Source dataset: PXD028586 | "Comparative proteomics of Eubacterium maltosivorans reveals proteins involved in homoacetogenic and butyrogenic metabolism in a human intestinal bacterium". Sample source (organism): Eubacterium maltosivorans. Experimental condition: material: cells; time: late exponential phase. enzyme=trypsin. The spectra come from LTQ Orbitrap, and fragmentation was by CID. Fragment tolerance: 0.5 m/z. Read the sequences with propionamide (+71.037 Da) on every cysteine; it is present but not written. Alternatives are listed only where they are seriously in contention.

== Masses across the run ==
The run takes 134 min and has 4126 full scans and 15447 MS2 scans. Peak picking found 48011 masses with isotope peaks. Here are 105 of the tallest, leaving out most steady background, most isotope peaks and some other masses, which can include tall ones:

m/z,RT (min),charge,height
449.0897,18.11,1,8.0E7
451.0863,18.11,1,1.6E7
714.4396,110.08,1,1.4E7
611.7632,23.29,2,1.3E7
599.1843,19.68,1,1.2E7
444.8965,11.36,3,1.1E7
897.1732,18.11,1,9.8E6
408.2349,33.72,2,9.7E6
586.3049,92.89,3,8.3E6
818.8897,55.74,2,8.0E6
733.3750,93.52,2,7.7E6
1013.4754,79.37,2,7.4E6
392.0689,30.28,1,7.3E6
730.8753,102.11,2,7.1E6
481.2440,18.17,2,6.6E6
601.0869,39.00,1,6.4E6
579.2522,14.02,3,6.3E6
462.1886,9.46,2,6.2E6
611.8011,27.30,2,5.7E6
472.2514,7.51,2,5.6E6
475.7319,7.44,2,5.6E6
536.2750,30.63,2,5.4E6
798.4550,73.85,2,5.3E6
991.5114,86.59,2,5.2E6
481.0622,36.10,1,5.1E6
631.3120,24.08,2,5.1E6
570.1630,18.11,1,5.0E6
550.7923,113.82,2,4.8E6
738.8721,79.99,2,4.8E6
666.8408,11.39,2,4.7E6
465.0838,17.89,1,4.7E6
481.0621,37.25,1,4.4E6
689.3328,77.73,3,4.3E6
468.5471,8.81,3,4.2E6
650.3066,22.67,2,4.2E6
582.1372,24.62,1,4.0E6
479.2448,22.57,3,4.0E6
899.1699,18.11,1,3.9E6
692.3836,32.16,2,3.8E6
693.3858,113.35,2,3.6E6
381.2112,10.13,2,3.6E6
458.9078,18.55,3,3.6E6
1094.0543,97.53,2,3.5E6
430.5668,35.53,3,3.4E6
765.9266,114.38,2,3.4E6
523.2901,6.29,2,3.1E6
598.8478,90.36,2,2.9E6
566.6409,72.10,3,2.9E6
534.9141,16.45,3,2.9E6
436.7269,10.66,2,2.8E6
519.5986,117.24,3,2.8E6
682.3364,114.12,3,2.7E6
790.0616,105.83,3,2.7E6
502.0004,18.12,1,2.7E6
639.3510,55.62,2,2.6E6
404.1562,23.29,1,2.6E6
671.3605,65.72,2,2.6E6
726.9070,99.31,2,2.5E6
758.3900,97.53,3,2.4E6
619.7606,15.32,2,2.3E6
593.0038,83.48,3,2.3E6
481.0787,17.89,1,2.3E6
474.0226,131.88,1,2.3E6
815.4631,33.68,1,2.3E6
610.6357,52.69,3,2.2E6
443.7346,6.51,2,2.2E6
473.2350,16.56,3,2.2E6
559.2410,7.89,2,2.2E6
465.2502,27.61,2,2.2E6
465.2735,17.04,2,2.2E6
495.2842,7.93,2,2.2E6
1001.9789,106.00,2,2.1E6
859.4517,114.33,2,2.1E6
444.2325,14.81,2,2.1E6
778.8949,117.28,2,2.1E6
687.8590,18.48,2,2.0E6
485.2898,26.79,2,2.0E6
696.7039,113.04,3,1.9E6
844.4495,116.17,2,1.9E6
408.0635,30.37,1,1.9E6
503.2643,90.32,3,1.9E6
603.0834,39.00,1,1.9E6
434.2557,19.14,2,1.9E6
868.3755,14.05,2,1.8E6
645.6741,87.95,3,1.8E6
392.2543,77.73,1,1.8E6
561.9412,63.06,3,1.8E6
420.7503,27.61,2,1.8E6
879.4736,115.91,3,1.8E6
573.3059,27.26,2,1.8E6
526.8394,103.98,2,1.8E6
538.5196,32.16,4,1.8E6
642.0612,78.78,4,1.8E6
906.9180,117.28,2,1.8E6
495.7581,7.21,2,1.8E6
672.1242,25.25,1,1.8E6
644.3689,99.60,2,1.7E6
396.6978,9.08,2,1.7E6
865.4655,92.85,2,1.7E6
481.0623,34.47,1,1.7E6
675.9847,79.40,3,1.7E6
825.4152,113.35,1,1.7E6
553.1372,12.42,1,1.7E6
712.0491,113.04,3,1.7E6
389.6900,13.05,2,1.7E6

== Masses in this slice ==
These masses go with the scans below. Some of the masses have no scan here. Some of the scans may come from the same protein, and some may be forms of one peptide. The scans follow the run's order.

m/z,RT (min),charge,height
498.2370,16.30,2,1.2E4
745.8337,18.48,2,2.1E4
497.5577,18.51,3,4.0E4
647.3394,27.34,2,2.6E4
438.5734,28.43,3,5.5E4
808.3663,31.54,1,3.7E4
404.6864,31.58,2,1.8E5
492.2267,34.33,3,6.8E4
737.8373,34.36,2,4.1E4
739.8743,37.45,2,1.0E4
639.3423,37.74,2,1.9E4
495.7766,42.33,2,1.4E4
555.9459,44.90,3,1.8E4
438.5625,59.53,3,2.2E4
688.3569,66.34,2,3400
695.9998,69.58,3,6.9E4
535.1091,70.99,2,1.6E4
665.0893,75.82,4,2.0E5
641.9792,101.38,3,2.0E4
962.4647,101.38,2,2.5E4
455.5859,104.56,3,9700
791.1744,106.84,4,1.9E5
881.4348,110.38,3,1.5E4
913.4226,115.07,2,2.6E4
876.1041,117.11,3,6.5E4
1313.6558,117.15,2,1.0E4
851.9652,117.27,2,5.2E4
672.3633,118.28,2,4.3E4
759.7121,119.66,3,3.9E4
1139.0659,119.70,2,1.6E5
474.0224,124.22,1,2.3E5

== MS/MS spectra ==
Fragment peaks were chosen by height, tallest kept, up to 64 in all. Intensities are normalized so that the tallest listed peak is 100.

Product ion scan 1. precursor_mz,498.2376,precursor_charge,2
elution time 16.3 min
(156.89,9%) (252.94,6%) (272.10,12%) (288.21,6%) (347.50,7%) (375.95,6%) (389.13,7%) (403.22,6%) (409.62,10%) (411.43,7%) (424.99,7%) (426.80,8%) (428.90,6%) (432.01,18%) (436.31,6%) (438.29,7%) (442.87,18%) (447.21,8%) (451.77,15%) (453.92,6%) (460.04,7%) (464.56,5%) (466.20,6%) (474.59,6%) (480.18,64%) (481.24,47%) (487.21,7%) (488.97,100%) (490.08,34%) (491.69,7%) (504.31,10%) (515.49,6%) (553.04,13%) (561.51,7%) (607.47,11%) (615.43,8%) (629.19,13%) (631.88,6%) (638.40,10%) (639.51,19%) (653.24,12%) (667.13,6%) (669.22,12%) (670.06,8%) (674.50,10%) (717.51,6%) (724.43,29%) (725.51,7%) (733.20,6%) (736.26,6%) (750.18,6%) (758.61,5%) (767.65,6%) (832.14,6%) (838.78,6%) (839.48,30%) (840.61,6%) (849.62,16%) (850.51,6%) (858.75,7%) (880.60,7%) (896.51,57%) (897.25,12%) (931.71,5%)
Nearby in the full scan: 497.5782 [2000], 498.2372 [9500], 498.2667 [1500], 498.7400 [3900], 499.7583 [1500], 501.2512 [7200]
Ion assignments: b3 (272.10), prec-H2O++ (488.97), y5 (561.51), y6 (724.43), y6 13C (725.51), y7 (839.48), y7 13C (840.61), b8 (849.62), b8 13C (850.51), y8 (896.51)
Matches:
1. VGDYDEAVK (prob. 0.99)
Source protein: UDP-N-acetylmuramoylalanine--D-glutamate ligase (murD, A0A2A5TG47)

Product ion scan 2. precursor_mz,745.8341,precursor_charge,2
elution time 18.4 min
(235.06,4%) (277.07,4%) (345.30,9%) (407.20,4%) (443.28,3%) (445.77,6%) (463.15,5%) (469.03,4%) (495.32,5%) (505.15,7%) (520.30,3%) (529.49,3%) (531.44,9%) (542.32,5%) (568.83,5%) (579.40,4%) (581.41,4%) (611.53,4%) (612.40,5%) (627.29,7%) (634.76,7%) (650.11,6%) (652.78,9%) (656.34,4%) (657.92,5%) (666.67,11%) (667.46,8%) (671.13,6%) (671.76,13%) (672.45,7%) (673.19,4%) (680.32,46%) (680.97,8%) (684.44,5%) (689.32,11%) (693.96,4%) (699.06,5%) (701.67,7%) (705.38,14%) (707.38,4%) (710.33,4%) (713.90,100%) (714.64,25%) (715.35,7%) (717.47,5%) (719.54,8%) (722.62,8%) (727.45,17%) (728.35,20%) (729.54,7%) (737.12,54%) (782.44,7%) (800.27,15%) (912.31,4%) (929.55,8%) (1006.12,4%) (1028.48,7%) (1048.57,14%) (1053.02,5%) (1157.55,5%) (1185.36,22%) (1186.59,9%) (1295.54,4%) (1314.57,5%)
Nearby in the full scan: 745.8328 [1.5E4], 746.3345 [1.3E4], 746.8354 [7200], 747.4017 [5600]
Ion assignments: y3 (443.28), b4 (463.15), y9++ (579.40), y10++ (652.78), y5 (672.45), b6-H2O (673.19), b11++ (680.32), prec-H2O++ (737.12), y6-H2O (782.44), y6 (800.27), y7-NH3 (912.31), y7 (929.55), y8 (1028.48), b9 (1048.57), b10 (1185.36)
Matches:
1. SVM(ox)EVEKNDHCI (prob. 0.99)
Source protein: 3-methyl-2-oxobutanoate dehydrogenase subunit VorB (CPZ25_019420, A0A4P9CEP2)

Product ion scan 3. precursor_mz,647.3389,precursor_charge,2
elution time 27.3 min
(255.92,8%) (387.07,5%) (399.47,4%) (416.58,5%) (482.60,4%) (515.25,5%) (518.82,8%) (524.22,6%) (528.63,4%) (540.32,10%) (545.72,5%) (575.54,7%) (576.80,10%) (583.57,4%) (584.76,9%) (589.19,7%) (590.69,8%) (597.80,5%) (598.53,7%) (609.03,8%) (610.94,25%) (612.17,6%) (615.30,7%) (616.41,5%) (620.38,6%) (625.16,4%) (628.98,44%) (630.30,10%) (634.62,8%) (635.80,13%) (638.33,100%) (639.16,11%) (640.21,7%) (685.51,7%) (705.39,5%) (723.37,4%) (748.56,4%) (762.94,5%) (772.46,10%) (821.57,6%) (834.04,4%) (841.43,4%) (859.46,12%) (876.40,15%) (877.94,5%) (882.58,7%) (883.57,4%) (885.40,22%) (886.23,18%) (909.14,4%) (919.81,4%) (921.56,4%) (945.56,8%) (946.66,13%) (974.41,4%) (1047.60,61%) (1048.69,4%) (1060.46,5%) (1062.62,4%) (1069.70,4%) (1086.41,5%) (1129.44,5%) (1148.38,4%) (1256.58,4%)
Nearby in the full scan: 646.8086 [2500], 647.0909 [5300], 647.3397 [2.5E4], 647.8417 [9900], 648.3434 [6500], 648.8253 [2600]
Ion assignments: y6 (598.53), prec-H2O++ (638.33), y7 (685.51), y8 (772.46), y9-H2O (841.43), y9 (859.46), b10-H2O (945.56), y10 (946.66), y11 (1047.60), y11 13C (1048.69), b12-H2O (1129.44)
Matches:
1. VM(ox)TSSSSPGIALK (prob. 0.99)
Source protein: 3-methyl-2-oxobutanoate dehydrogenase subunit VorB (CPZ25_019420, A0A4P9CEP2)

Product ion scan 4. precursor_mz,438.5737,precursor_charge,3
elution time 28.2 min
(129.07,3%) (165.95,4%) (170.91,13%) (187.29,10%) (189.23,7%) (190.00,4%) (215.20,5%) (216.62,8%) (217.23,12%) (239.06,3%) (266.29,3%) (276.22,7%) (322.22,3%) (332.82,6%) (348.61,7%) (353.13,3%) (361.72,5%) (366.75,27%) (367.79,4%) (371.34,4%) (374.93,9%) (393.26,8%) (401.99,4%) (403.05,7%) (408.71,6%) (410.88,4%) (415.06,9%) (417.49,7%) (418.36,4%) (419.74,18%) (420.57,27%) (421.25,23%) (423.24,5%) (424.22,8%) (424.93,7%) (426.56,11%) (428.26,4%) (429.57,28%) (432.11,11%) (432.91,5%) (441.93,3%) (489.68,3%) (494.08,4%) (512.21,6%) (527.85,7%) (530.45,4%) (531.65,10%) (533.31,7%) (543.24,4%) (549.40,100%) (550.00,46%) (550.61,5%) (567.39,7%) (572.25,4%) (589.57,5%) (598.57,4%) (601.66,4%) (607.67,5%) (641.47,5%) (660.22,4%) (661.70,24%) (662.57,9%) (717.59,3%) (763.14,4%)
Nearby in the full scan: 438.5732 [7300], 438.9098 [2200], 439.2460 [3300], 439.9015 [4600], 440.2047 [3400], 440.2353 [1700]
Ion assignments: none made
Matches: no reliable match

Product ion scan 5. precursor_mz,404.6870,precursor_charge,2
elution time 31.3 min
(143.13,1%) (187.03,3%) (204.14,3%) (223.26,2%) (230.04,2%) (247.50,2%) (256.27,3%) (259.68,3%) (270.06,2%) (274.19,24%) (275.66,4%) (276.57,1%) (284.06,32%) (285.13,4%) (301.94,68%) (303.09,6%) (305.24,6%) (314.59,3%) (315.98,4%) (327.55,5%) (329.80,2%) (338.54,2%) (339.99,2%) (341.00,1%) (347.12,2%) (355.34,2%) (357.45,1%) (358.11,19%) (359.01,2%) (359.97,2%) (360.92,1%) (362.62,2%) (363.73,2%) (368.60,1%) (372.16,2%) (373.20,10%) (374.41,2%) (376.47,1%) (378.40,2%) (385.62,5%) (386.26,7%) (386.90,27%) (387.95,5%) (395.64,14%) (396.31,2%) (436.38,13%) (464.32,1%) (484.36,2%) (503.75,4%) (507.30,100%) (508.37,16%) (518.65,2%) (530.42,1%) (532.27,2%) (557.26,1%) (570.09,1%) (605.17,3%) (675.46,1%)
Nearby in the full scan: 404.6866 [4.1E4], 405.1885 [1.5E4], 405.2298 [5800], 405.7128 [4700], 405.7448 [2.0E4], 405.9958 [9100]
Ion assignments: y2 (204.14), a2 (274.19), b2-H2O (284.06), b2 (301.94), y3 (305.24), b3 (373.20), prec-H2O++ (395.64), y4 (436.38), y5 (507.30), y5 13C (508.37), b5 (605.17)
Matches:
1. DWAMTGK (prob. 0.99)
Source protein: 3-methyl-2-oxobutanoate dehydrogenase subunit VorB (CPZ25_019420, A0A4P9CEP2)

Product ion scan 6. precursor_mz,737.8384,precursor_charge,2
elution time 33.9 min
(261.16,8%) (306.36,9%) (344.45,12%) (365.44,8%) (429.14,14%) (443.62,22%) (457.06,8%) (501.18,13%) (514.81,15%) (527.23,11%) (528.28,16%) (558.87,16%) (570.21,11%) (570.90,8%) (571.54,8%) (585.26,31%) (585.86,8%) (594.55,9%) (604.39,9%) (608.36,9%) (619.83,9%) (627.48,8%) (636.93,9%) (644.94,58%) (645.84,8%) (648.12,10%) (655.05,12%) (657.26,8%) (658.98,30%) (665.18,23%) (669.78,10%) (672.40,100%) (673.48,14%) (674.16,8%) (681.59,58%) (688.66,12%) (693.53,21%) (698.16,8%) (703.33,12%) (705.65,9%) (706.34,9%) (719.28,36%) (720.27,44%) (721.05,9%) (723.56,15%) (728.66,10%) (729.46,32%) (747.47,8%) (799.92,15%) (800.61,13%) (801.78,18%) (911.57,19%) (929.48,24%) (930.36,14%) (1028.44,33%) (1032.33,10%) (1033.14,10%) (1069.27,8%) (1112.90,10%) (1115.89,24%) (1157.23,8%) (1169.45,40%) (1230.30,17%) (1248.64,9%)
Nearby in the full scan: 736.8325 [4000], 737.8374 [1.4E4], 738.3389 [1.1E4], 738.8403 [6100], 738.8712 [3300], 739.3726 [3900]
Relative to scan 2, the neutral mass is about 15.99 Da lighter. Recurring here: that scan's y5, y6, y7 and y8. Shifted by that mass, divided by the ion's charge: scan 2's b9 to 1032.33, b10 to 1169.45, y10++ to 644.94.
Ion assignments: y2 (306.36), b4-H2O (429.14), y8++ (514.81), b5-H2O (528.28), b10++ (585.26), y10++ (644.94), b6-H2O (657.26), y5 (672.40), y5 13C (673.48), prec-H2O++ (728.66), y6 (800.61), y7 (929.48), y7 13C (930.36), y8 (1028.44), b9 (1032.33), b10 (1169.45)
Matches:
1. SVMEVEKNDHCI (prob. 0.99)
Source protein: 3-methyl-2-oxobutanoate dehydrogenase subunit VorB (CPZ25_019420, A0A4P9CEP2)

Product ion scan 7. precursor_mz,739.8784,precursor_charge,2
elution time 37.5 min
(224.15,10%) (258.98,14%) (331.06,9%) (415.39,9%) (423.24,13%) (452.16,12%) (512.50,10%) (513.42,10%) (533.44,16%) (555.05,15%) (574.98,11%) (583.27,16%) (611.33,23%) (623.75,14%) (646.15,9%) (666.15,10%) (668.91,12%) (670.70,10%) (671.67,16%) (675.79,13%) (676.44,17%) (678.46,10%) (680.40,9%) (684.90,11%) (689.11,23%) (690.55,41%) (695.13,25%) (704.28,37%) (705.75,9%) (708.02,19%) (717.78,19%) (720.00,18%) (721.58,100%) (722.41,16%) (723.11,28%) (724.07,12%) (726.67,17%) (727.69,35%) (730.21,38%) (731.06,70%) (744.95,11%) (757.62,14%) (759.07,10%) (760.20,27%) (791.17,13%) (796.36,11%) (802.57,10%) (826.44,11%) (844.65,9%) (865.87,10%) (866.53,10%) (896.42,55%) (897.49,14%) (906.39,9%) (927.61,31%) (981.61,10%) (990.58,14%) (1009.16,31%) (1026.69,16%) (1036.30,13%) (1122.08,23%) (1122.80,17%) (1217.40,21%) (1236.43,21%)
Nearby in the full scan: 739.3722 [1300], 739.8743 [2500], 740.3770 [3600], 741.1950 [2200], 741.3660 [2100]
Ion assignments: y3 (331.06), b5-H2O (452.16), y5 (533.44), b6 (583.27), y11++ (611.33), b7-H2O (680.40), prec-H2O++ (731.06), y8 (896.42), y8 13C (897.49), y9 (1009.16)
Matches:
1. EGAVLIDM(ox)TTTSPK (prob. 0.99)
Source protein: NAD(P)-dependent oxidoreductase (CPZ25_018755, A0A4V1GMH1)

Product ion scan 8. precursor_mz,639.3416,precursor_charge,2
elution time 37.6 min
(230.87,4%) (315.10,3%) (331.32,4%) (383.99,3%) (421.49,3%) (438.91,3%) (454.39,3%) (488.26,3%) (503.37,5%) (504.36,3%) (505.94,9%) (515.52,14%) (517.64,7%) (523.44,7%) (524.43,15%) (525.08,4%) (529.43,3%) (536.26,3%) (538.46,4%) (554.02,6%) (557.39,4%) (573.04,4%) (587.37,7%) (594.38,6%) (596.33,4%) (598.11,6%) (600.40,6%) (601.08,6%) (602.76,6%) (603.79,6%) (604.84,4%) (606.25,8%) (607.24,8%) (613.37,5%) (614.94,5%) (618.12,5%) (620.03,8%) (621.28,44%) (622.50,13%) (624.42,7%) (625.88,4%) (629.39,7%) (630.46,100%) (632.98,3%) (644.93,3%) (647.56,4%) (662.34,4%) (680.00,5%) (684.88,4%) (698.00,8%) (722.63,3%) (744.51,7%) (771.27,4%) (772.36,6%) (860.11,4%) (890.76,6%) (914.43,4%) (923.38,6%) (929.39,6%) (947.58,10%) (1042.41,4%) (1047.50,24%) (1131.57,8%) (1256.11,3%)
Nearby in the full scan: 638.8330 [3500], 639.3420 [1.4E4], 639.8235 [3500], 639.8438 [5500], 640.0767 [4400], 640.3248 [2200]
Ion assignments: y3 (331.32), b5-H2O (488.26), b5 (505.94), y11-H2O++ (515.52), y11++ (524.43), prec-H2O++ (630.46), b7-H2O (662.34), y8 (772.36), b10 (947.58), y11 (1047.50), b12 (1131.57)
Matches:
1. VMTSSSSPGIALK (prob. 0.90)
Source protein: 3-methyl-2-oxobutanoate dehydrogenase subunit VorB (CPZ25_019420, A0A4P9CEP2)

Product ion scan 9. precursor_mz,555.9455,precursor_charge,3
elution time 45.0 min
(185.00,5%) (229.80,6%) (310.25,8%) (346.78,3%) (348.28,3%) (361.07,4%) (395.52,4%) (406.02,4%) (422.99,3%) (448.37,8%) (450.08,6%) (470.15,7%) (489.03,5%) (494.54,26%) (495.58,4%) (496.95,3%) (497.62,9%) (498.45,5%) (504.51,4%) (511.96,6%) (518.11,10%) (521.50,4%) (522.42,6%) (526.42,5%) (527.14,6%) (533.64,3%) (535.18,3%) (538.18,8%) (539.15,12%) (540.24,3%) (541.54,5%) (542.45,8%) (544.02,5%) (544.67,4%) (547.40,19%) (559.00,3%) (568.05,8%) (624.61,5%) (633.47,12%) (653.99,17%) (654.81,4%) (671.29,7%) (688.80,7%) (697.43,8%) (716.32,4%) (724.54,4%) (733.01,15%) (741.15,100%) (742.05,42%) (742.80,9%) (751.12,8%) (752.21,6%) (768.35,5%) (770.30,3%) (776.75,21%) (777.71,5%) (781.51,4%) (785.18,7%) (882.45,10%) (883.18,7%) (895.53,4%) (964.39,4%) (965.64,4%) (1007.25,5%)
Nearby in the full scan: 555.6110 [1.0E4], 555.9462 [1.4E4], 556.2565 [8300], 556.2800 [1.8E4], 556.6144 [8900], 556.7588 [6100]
Ion assignments: b2 (185.00), b8++ (448.37), y12+++ (494.54), b9++ or b13+++ (497.62), y13+++ or y8++ (518.11), y4 (542.45), y9++ (568.05), y11++ (653.99), y5 (671.29), y12++ (741.15), y6 (770.30), y13++ (776.75), b8 (895.53)
Matches:
1. LACGDVHKVEFYGR as its M+1 isotope (prob. 0.99)
Source protein: 3-methyl-2-oxobutanoate dehydrogenase subunit VorB (CPZ25_019420, A0A4P9CEP2)

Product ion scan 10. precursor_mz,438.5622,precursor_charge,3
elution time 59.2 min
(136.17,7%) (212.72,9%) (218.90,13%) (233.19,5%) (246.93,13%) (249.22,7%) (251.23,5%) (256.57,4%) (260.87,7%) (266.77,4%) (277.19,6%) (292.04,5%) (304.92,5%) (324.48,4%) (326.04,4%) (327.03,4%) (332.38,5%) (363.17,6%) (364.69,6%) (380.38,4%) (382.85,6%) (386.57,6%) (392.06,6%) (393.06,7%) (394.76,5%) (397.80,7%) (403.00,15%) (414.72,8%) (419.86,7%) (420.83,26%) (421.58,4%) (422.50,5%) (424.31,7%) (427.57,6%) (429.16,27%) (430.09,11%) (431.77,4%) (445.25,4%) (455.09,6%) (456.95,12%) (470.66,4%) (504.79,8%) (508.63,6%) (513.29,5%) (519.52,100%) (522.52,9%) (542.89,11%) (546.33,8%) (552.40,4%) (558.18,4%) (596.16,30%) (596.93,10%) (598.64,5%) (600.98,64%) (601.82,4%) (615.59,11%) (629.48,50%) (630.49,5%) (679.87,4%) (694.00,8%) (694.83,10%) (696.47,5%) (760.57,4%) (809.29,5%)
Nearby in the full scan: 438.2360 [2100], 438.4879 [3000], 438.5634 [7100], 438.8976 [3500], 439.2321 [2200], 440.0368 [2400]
Ion assignments: none made
Matches: unassigned

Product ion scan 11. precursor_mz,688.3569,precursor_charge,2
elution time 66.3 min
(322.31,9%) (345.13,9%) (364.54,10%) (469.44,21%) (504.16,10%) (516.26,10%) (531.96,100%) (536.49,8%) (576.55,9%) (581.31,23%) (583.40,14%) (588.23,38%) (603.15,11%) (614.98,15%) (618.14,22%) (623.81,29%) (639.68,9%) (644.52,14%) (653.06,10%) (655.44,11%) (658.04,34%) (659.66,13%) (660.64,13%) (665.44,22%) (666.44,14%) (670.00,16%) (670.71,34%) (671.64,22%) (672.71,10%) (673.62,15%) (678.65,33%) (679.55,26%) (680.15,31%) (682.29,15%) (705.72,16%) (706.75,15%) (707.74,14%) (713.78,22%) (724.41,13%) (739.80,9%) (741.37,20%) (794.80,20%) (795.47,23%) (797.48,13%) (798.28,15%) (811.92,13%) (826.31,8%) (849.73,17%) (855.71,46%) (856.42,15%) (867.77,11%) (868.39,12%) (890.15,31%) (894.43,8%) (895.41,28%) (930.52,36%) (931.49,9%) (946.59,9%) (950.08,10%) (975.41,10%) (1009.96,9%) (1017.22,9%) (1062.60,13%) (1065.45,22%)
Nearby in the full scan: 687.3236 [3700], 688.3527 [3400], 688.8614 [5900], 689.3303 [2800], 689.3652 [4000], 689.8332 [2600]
Ion assignments: y2 (322.31), y3 (469.44), y9++ (531.96), b6 (581.31), y4 (583.40), y10++ (588.23), y11++ (653.06), y5 (682.29), y6 (795.47), y7 (894.43), y9 (1062.60)
Matches:
1. AELPAVIVNM(ox)M(ox)R (prob. 0.99)
Source protein: 3-methyl-2-oxobutanoate dehydrogenase subunit VorB (CPZ25_019420, A0A4P9CEP2)

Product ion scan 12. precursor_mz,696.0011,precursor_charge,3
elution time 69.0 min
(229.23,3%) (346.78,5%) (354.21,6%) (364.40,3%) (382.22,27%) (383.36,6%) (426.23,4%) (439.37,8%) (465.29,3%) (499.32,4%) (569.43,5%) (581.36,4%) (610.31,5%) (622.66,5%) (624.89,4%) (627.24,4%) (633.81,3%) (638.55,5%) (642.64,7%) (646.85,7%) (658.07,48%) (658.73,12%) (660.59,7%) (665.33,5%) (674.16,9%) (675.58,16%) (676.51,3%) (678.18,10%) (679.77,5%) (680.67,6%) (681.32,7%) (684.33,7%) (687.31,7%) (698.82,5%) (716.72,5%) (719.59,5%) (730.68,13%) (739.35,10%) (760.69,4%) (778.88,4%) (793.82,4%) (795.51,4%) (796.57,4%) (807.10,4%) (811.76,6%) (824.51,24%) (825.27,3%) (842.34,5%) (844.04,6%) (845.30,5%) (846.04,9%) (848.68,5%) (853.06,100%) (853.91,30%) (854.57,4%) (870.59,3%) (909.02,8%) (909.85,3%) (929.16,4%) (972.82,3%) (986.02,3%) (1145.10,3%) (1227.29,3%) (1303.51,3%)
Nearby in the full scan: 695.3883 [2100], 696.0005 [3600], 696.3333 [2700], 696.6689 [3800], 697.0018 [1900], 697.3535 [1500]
Ion assignments: b5 (382.22), b5 13C (383.36), b6 (439.37), y18+++ (658.07), y11++ (675.58), y12-H2O++ or y12-NH3++ (730.68), y12++ (739.35), y14++ (824.51), y15++ (853.06)
Matches:
1. GGPGLGGIQPSQADYHMCVK (prob. 0.90)
Source protein: 3-methyl-2-oxobutanoate dehydrogenase subunit VorB (CPZ25_019420, A0A4P9CEP2)

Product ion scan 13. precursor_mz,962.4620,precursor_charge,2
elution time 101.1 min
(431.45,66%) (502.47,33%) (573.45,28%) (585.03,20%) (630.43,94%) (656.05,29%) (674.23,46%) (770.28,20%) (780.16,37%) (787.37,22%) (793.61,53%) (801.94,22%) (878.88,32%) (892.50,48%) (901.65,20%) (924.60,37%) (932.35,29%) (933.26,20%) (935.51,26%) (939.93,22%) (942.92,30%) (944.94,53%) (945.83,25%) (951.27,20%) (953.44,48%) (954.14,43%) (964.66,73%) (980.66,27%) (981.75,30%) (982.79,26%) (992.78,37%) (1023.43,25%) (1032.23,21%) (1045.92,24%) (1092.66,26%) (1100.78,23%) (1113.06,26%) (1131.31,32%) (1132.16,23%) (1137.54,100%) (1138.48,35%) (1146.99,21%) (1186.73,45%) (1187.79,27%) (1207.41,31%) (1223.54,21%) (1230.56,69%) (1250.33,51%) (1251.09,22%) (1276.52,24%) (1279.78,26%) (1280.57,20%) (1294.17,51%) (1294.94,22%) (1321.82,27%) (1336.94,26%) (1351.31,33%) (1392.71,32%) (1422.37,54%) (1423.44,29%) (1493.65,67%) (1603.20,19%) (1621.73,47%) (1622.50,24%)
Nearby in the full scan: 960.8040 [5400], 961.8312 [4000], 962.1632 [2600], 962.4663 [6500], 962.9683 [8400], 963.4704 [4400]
Ion assignments: y5 (431.45), y6 (502.47), y7 (573.45), b6-H2O (585.03), y8 (630.43), b7 (674.23), b8 (787.37), y9 (793.61), y10 (892.50), b9 (901.65), prec-H2O++ (953.44), y11 (1023.43), b10 (1032.23), b11 (1131.31), b11 13C (1132.16), y12 (1137.54), y12 13C (1138.48), y13 (1250.33), b12-H2O (1276.52), y14 (1321.82), y15 (1392.71), b15 (1493.65), b17 (1621.73)
Matches:
1. SESEVAAINMVYGAAGAGAR (prob. 0.99)
Source protein: 3-methyl-2-oxobutanoate dehydrogenase subunit VorB (CPZ25_019420, A0A4P9CEP2)

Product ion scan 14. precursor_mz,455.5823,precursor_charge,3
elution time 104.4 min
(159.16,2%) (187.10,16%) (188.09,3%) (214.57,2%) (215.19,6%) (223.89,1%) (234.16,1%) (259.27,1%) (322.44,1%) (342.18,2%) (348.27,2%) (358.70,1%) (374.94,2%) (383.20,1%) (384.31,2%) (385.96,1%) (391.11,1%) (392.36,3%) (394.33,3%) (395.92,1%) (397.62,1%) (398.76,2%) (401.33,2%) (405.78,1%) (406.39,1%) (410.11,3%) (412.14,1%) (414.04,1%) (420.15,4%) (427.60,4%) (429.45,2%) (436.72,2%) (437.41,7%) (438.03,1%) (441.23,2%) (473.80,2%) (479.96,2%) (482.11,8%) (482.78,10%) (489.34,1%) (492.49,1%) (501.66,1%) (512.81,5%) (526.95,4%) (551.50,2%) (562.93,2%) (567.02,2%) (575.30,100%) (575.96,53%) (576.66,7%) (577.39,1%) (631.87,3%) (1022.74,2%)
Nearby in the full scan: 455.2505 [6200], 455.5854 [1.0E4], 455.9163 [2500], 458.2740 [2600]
Ion assignments: a2 (187.10), b2 (215.19), y3-NH3 (348.27), b9-H2O++ (526.95), y9++ (575.30), y10++ (631.87)
Matches:
1. TLWPFPEKAFK as its M+1 isotope (prob. 0.25)
2. something else (prob. 0.75)
Source protein: 3-methyl-2-oxobutanoate dehydrogenase subunit VorB (CPZ25_019420, A0A4P9CEP2), if the peptide is right

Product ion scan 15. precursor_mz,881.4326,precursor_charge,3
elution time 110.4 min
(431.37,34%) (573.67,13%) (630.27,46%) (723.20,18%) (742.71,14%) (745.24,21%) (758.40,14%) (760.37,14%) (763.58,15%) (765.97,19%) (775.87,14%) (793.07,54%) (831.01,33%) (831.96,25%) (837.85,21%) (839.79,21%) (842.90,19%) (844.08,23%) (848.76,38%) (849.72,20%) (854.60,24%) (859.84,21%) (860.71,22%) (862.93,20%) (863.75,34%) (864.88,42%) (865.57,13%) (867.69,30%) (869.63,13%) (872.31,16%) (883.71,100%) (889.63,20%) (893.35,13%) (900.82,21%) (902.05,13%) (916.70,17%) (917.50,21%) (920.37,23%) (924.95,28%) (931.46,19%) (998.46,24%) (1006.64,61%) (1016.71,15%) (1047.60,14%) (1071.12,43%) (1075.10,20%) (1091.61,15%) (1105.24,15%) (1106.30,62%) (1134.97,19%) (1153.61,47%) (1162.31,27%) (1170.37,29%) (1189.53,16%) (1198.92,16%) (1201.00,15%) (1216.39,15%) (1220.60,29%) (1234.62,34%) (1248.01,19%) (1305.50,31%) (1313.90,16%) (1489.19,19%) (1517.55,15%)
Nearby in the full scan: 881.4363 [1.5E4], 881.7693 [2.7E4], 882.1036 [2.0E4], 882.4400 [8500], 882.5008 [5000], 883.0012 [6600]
Ion assignments: y5 (431.37), y8 (630.27), b18-H2O++ (916.70), b10 (1006.64), b21++ (1071.12), b22++ (1106.30), b23++ (1134.97), y12 (1153.61), b12 or b26++ (1234.62), b13 (1305.50)
Matches:
1. IGGTFVQSESEVAAINM(ox)VYGAAGAGAR (prob. 0.90)
Source protein: 3-methyl-2-oxobutanoate dehydrogenase subunit VorB (CPZ25_019420, A0A4P9CEP2)

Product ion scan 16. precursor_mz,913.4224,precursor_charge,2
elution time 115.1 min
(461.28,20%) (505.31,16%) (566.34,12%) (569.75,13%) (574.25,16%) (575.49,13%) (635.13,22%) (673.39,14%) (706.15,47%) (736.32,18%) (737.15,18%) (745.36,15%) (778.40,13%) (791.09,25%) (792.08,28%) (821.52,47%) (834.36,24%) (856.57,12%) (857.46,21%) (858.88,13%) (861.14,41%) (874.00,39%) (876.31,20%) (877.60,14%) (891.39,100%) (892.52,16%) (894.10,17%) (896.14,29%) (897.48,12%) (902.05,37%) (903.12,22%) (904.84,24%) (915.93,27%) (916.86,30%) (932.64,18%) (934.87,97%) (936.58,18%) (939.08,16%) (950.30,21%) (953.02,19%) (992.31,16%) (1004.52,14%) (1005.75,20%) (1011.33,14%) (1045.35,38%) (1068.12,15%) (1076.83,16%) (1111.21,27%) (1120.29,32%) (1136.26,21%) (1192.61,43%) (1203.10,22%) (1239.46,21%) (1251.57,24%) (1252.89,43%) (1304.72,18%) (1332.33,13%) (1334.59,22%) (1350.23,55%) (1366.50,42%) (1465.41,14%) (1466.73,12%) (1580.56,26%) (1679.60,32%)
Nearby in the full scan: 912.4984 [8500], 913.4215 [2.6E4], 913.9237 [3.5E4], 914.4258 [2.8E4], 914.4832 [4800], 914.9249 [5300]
Ion assignments: y6 (706.15), y7 (834.36), y8 (891.39), y8 13C (892.52), b9 (992.31), y9 (1004.52), b10 (1120.29), b11 (1251.57), b13 (1465.41), y13 (1466.73), b14 (1580.56), b15 (1679.60)
Matches:
1. IMDVEM(ox)SLGQMVDDVK (prob. 0.95)
Source protein: 3-methyl-2-oxobutanoate dehydrogenase subunit VorB (CPZ25_019420, A0A4P9CEP2)

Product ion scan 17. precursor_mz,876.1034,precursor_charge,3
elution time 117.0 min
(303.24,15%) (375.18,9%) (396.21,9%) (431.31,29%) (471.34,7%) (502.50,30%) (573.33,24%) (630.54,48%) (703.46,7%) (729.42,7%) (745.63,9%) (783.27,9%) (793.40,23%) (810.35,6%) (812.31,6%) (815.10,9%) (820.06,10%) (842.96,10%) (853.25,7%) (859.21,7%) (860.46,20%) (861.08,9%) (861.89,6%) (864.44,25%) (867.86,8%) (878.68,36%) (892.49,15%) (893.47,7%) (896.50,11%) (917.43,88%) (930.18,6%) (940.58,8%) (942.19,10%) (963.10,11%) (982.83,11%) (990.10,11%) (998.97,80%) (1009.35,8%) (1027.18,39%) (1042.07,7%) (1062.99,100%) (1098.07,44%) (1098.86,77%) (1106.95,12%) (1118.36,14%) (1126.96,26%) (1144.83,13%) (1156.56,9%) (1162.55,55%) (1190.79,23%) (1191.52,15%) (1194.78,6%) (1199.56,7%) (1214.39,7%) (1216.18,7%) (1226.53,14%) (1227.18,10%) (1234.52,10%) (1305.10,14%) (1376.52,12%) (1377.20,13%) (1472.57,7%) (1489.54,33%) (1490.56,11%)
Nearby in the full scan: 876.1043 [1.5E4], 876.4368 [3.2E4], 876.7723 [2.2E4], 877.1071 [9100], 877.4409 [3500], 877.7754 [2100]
Compared with scan 15, this peptide measures about 15.99 Da lighter. The peaks in common include scan 15's y5 and y8. Shifted by that mass, divided by the ion's charge: scan 15's b21++ to 1062.99, b23++ to 1126.96.
Ion assignments: y3 (303.24), y5 (431.31), y6 (502.50), y7 (573.33), y8 (630.54), b7 (703.46), b15++ (745.63), y9 (793.40), b17-H2O++ (859.21), b17++ (867.86), y10 (892.49), y10 13C (893.47), b18++ (917.43), b19-H2O++ (990.10), b19++ (998.97), b21++ (1062.99), b22++ (1098.86), b23++ (1126.96), b24++ (1162.55), b26++ (1226.53), b12 (1234.52)
Matches:
1. IGGTFVQSESEVAAINMVYGAAGAGAR (prob. 0.90)
Source protein: 3-methyl-2-oxobutanoate dehydrogenase subunit VorB (CPZ25_019420, A0A4P9CEP2)

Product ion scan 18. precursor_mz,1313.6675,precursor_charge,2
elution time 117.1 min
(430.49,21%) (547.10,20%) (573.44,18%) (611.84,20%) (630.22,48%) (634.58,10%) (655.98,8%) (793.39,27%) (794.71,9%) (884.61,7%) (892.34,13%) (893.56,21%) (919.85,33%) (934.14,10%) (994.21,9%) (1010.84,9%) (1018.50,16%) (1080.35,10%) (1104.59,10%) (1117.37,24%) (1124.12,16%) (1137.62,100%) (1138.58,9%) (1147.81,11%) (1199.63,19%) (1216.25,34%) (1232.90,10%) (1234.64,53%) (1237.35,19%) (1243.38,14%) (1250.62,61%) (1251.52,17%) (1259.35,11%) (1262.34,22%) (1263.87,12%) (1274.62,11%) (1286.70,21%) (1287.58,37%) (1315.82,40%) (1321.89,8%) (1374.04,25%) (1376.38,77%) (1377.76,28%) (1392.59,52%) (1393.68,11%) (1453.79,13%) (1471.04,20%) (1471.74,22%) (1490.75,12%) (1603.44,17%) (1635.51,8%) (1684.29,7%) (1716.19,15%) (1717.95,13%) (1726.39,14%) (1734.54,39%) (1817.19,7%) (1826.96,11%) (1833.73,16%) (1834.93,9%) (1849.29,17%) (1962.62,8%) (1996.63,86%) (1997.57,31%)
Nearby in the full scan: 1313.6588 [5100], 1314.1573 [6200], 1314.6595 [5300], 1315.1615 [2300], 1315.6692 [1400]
The same neutral mass as scan 17, at another charge and at about the same time. Shared peaks include scan 17's b12, y7, y8, y9 and y10.
Ion assignments: y7 (573.44), y8 (630.22), y9 (793.39), y10 (892.34), b11-H2O (1117.37), y12 (1137.62), y12 13C (1138.58), b12 (1234.64), y13 (1250.62), y13 13C (1251.52), b13-H2O (1287.58), b14 (1376.38), y15 (1392.59), y15 13C (1393.68), b15-H2O (1471.74), b17 (1734.54), b18 (1833.73), b18 13C (1834.93), b19 (1996.63), b19 13C (1997.57)
Matches:
1. IGGTFVQSESEVAAINMVYGAAGAGAR (prob. 0.90)
Source protein: 3-methyl-2-oxobutanoate dehydrogenase subunit VorB (CPZ25_019420, A0A4P9CEP2)

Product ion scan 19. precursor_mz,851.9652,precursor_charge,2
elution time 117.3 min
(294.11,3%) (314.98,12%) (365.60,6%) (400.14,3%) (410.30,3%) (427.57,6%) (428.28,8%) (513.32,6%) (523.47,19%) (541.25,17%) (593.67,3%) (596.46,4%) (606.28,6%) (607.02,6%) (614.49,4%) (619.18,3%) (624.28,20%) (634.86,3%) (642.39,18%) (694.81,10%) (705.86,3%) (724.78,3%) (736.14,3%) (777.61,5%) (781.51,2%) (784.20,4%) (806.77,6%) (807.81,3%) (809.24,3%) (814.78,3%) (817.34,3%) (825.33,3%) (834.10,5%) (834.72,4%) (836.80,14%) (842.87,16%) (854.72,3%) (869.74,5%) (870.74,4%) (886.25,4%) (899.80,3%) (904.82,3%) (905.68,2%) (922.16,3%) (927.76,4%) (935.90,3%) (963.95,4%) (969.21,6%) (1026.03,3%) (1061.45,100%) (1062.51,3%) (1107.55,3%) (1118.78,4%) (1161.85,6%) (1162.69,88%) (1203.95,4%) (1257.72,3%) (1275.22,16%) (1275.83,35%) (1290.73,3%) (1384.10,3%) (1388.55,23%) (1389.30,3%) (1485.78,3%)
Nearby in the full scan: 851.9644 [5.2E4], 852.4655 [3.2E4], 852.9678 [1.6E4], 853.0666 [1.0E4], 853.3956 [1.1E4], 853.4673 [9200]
Ion assignments: b4 (314.98), a5 (400.14), b5-H2O (410.30), b5 (428.28), a6 (513.32), b6-H2O (523.47), b6 (541.25), a7 (614.49), b7-H2O (624.28), b7 (642.39), y12++ (694.81), y7-H2O (817.34), prec-H2O++ (842.87), y9 (1061.45), y9 13C (1062.51), y10 (1162.69), y11-H2O (1257.72), y11 (1275.83), y12 (1388.55), b14 (1485.78)
Matches:
1. TGGVILTPEEIVEFAK (prob. 0.90)
Source protein: 3-methyl-2-oxobutanoate dehydrogenase subunit VorB (CPZ25_019420, A0A4P9CEP2)

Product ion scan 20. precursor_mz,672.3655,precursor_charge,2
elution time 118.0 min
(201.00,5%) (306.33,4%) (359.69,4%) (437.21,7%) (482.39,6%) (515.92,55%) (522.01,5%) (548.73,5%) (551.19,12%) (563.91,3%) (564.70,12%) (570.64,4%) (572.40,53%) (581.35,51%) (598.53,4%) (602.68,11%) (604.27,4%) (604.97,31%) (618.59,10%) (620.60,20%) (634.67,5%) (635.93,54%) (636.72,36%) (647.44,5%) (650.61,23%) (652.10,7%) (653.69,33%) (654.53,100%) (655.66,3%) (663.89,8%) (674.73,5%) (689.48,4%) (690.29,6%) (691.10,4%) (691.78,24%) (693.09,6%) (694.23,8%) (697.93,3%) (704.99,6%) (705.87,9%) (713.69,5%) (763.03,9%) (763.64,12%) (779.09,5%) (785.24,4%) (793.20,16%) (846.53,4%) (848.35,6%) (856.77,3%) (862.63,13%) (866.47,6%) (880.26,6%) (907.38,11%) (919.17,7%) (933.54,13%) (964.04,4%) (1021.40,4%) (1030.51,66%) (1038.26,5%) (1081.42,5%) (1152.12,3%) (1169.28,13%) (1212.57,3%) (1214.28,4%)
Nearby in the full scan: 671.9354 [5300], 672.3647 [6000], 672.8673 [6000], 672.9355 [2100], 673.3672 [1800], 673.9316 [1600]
Relative to scan 11, this peptide measures about 31.98 Da lighter. The peaks in common include scan 11's b6. Shifted by that mass: scan 11's y3 to 437.21, y4 to 551.19, y6 to 763.64, y7 to 862.63, y9 to 1030.51.
Ion assignments: b2 (201.00), y3 (437.21), b5 (482.39), y9++ (515.92), y4 (551.19), y10++ (572.40), b6 (581.35), b7 (694.23), y6 (763.64), b8 (793.20), y7 (862.63), b9 (907.38), y8 (933.54), b10-NH3 (1021.40), y9 (1030.51), b11 (1169.28)
Matches:
1. AELPAVIVNMMR (prob. 0.99)
Source protein: 3-methyl-2-oxobutanoate dehydrogenase subunit VorB (CPZ25_019420, A0A4P9CEP2)

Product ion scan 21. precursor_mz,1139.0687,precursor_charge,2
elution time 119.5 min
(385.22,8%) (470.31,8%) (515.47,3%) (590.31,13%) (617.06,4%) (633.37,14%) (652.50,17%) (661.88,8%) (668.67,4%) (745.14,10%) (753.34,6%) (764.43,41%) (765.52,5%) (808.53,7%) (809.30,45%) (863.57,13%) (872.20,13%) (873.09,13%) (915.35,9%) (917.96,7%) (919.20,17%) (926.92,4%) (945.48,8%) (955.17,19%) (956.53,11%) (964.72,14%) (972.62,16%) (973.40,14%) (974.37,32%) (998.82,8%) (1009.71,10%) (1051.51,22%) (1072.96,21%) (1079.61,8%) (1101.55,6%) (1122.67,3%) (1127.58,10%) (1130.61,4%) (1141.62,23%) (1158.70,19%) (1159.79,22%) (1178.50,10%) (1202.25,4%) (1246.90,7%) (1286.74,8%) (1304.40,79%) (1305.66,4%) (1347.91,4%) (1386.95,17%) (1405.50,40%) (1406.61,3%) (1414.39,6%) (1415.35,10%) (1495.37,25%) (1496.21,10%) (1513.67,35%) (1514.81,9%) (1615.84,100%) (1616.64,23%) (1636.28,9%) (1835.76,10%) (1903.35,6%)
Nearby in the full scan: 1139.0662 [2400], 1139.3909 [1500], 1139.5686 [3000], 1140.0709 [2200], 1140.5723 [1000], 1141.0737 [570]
Ion assignments: y6 (764.43), y6 13C (765.52), y14++ (808.53), y7 (863.57), b7 (872.20), a8 (945.48), y8-H2O (974.37), y9 (1079.61), y11-H2O (1286.74), y11 (1304.40), y12 (1405.50), y12 13C (1406.61), b12 (1414.39), b13 (1513.67), b13 13C (1514.81), y14 (1615.84), y14 13C (1616.64), y16 (1835.76)
Matches:
1. FFFGYPITPQSEVPEYLSR (prob. 0.90)
Source protein: 3-methyl-2-oxobutanoate dehydrogenase subunit VorB (CPZ25_019420, A0A4P9CEP2)

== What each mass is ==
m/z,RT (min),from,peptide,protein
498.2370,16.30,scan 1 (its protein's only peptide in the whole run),VGDYDEAVK,murD (rests on one peptide)
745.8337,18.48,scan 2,SVM(ox)EVEKNDHCI,3-methyl-2-oxobutanoate dehydrogenase subunit VorB (A0A4P9CEP2)
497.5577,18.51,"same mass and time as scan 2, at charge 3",SVM(ox)EVEKNDHCI,3-methyl-2-oxobutanoate dehydrogenase subunit VorB (A0A4P9CEP2)
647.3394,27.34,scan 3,VM(ox)TSSSSPGIALK,3-methyl-2-oxobutanoate dehydrogenase subunit VorB (A0A4P9CEP2)
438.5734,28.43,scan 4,unassigned,-
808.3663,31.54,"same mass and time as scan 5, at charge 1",DWAMTGK,3-methyl-2-oxobutanoate dehydrogenase subunit VorB (A0A4P9CEP2)
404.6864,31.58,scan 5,DWAMTGK,3-methyl-2-oxobutanoate dehydrogenase subunit VorB (A0A4P9CEP2)
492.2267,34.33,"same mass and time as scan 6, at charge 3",SVMEVEKNDHCI,3-methyl-2-oxobutanoate dehydrogenase subunit VorB (A0A4P9CEP2)
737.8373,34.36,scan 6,SVMEVEKNDHCI,3-methyl-2-oxobutanoate dehydrogenase subunit VorB (A0A4P9CEP2)
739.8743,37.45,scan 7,EGAVLIDM(ox)TTTSPK,NAD(P)-dependent oxidoreductase (A0A4V1GMH1)
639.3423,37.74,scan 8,VMTSSSSPGIALK,3-methyl-2-oxobutanoate dehydrogenase subunit VorB (A0A4P9CEP2)
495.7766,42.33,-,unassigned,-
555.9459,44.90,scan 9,LACGDVHKVEFYGR as its M+1 isotope,3-methyl-2-oxobutanoate dehydrogenase subunit VorB (A0A4P9CEP2)
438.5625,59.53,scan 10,unassigned,-
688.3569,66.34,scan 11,AELPAVIVNM(ox)M(ox)R,3-methyl-2-oxobutanoate dehydrogenase subunit VorB (A0A4P9CEP2)
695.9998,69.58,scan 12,GGPGLGGIQPSQADYHMCVK,3-methyl-2-oxobutanoate dehydrogenase subunit VorB (A0A4P9CEP2)
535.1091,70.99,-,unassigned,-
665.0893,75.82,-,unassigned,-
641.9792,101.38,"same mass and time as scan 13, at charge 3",SESEVAAINMVYGAAGAGAR,3-methyl-2-oxobutanoate dehydrogenase subunit VorB (A0A4P9CEP2)
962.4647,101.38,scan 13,SESEVAAINMVYGAAGAGAR,3-methyl-2-oxobutanoate dehydrogenase subunit VorB (A0A4P9CEP2)
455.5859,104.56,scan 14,TLWPFPEKAFK as its M+1 isotope (only a guess),"3-methyl-2-oxobutanoate dehydrogenase subunit VorB (A0A4P9CEP2), if the peptide is right"
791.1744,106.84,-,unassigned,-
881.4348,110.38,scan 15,IGGTFVQSESEVAAINM(ox)VYGAAGAGAR,3-methyl-2-oxobutanoate dehydrogenase subunit VorB (A0A4P9CEP2)
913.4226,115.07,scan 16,IMDVEM(ox)SLGQMVDDVK,3-methyl-2-oxobutanoate dehydrogenase subunit VorB (A0A4P9CEP2)
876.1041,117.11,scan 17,IGGTFVQSESEVAAINMVYGAAGAGAR,3-methyl-2-oxobutanoate dehydrogenase subunit VorB (A0A4P9CEP2)
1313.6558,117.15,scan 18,IGGTFVQSESEVAAINMVYGAAGAGAR,3-methyl-2-oxobutanoate dehydrogenase subunit VorB (A0A4P9CEP2)
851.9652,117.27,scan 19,TGGVILTPEEIVEFAK,3-methyl-2-oxobutanoate dehydrogenase subunit VorB (A0A4P9CEP2)
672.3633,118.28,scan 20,AELPAVIVNMMR,3-methyl-2-oxobutanoate dehydrogenase subunit VorB (A0A4P9CEP2)
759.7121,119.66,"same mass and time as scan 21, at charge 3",FFFGYPITPQSEVPEYLSR,3-methyl-2-oxobutanoate dehydrogenase subunit VorB (A0A4P9CEP2)
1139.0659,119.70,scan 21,FFFGYPITPQSEVPEYLSR,3-methyl-2-oxobutanoate dehydrogenase subunit VorB (A0A4P9CEP2)
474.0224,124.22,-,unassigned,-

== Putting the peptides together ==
- Scans 2, 3, 5, 6, 8, 9, 11, 12, 13, 15, 16, 17, 18, 19, 20 and 21: 11 peptides of 3-methyl-2-oxobutanoate dehydrogenase subunit VorB (CPZ25_019420, A0A4P9CEP2). These scans cover residues 23-41, 46-85, 95-126, 193-199 and 298-355 of its 355 residues. Scan 14 may belong here too.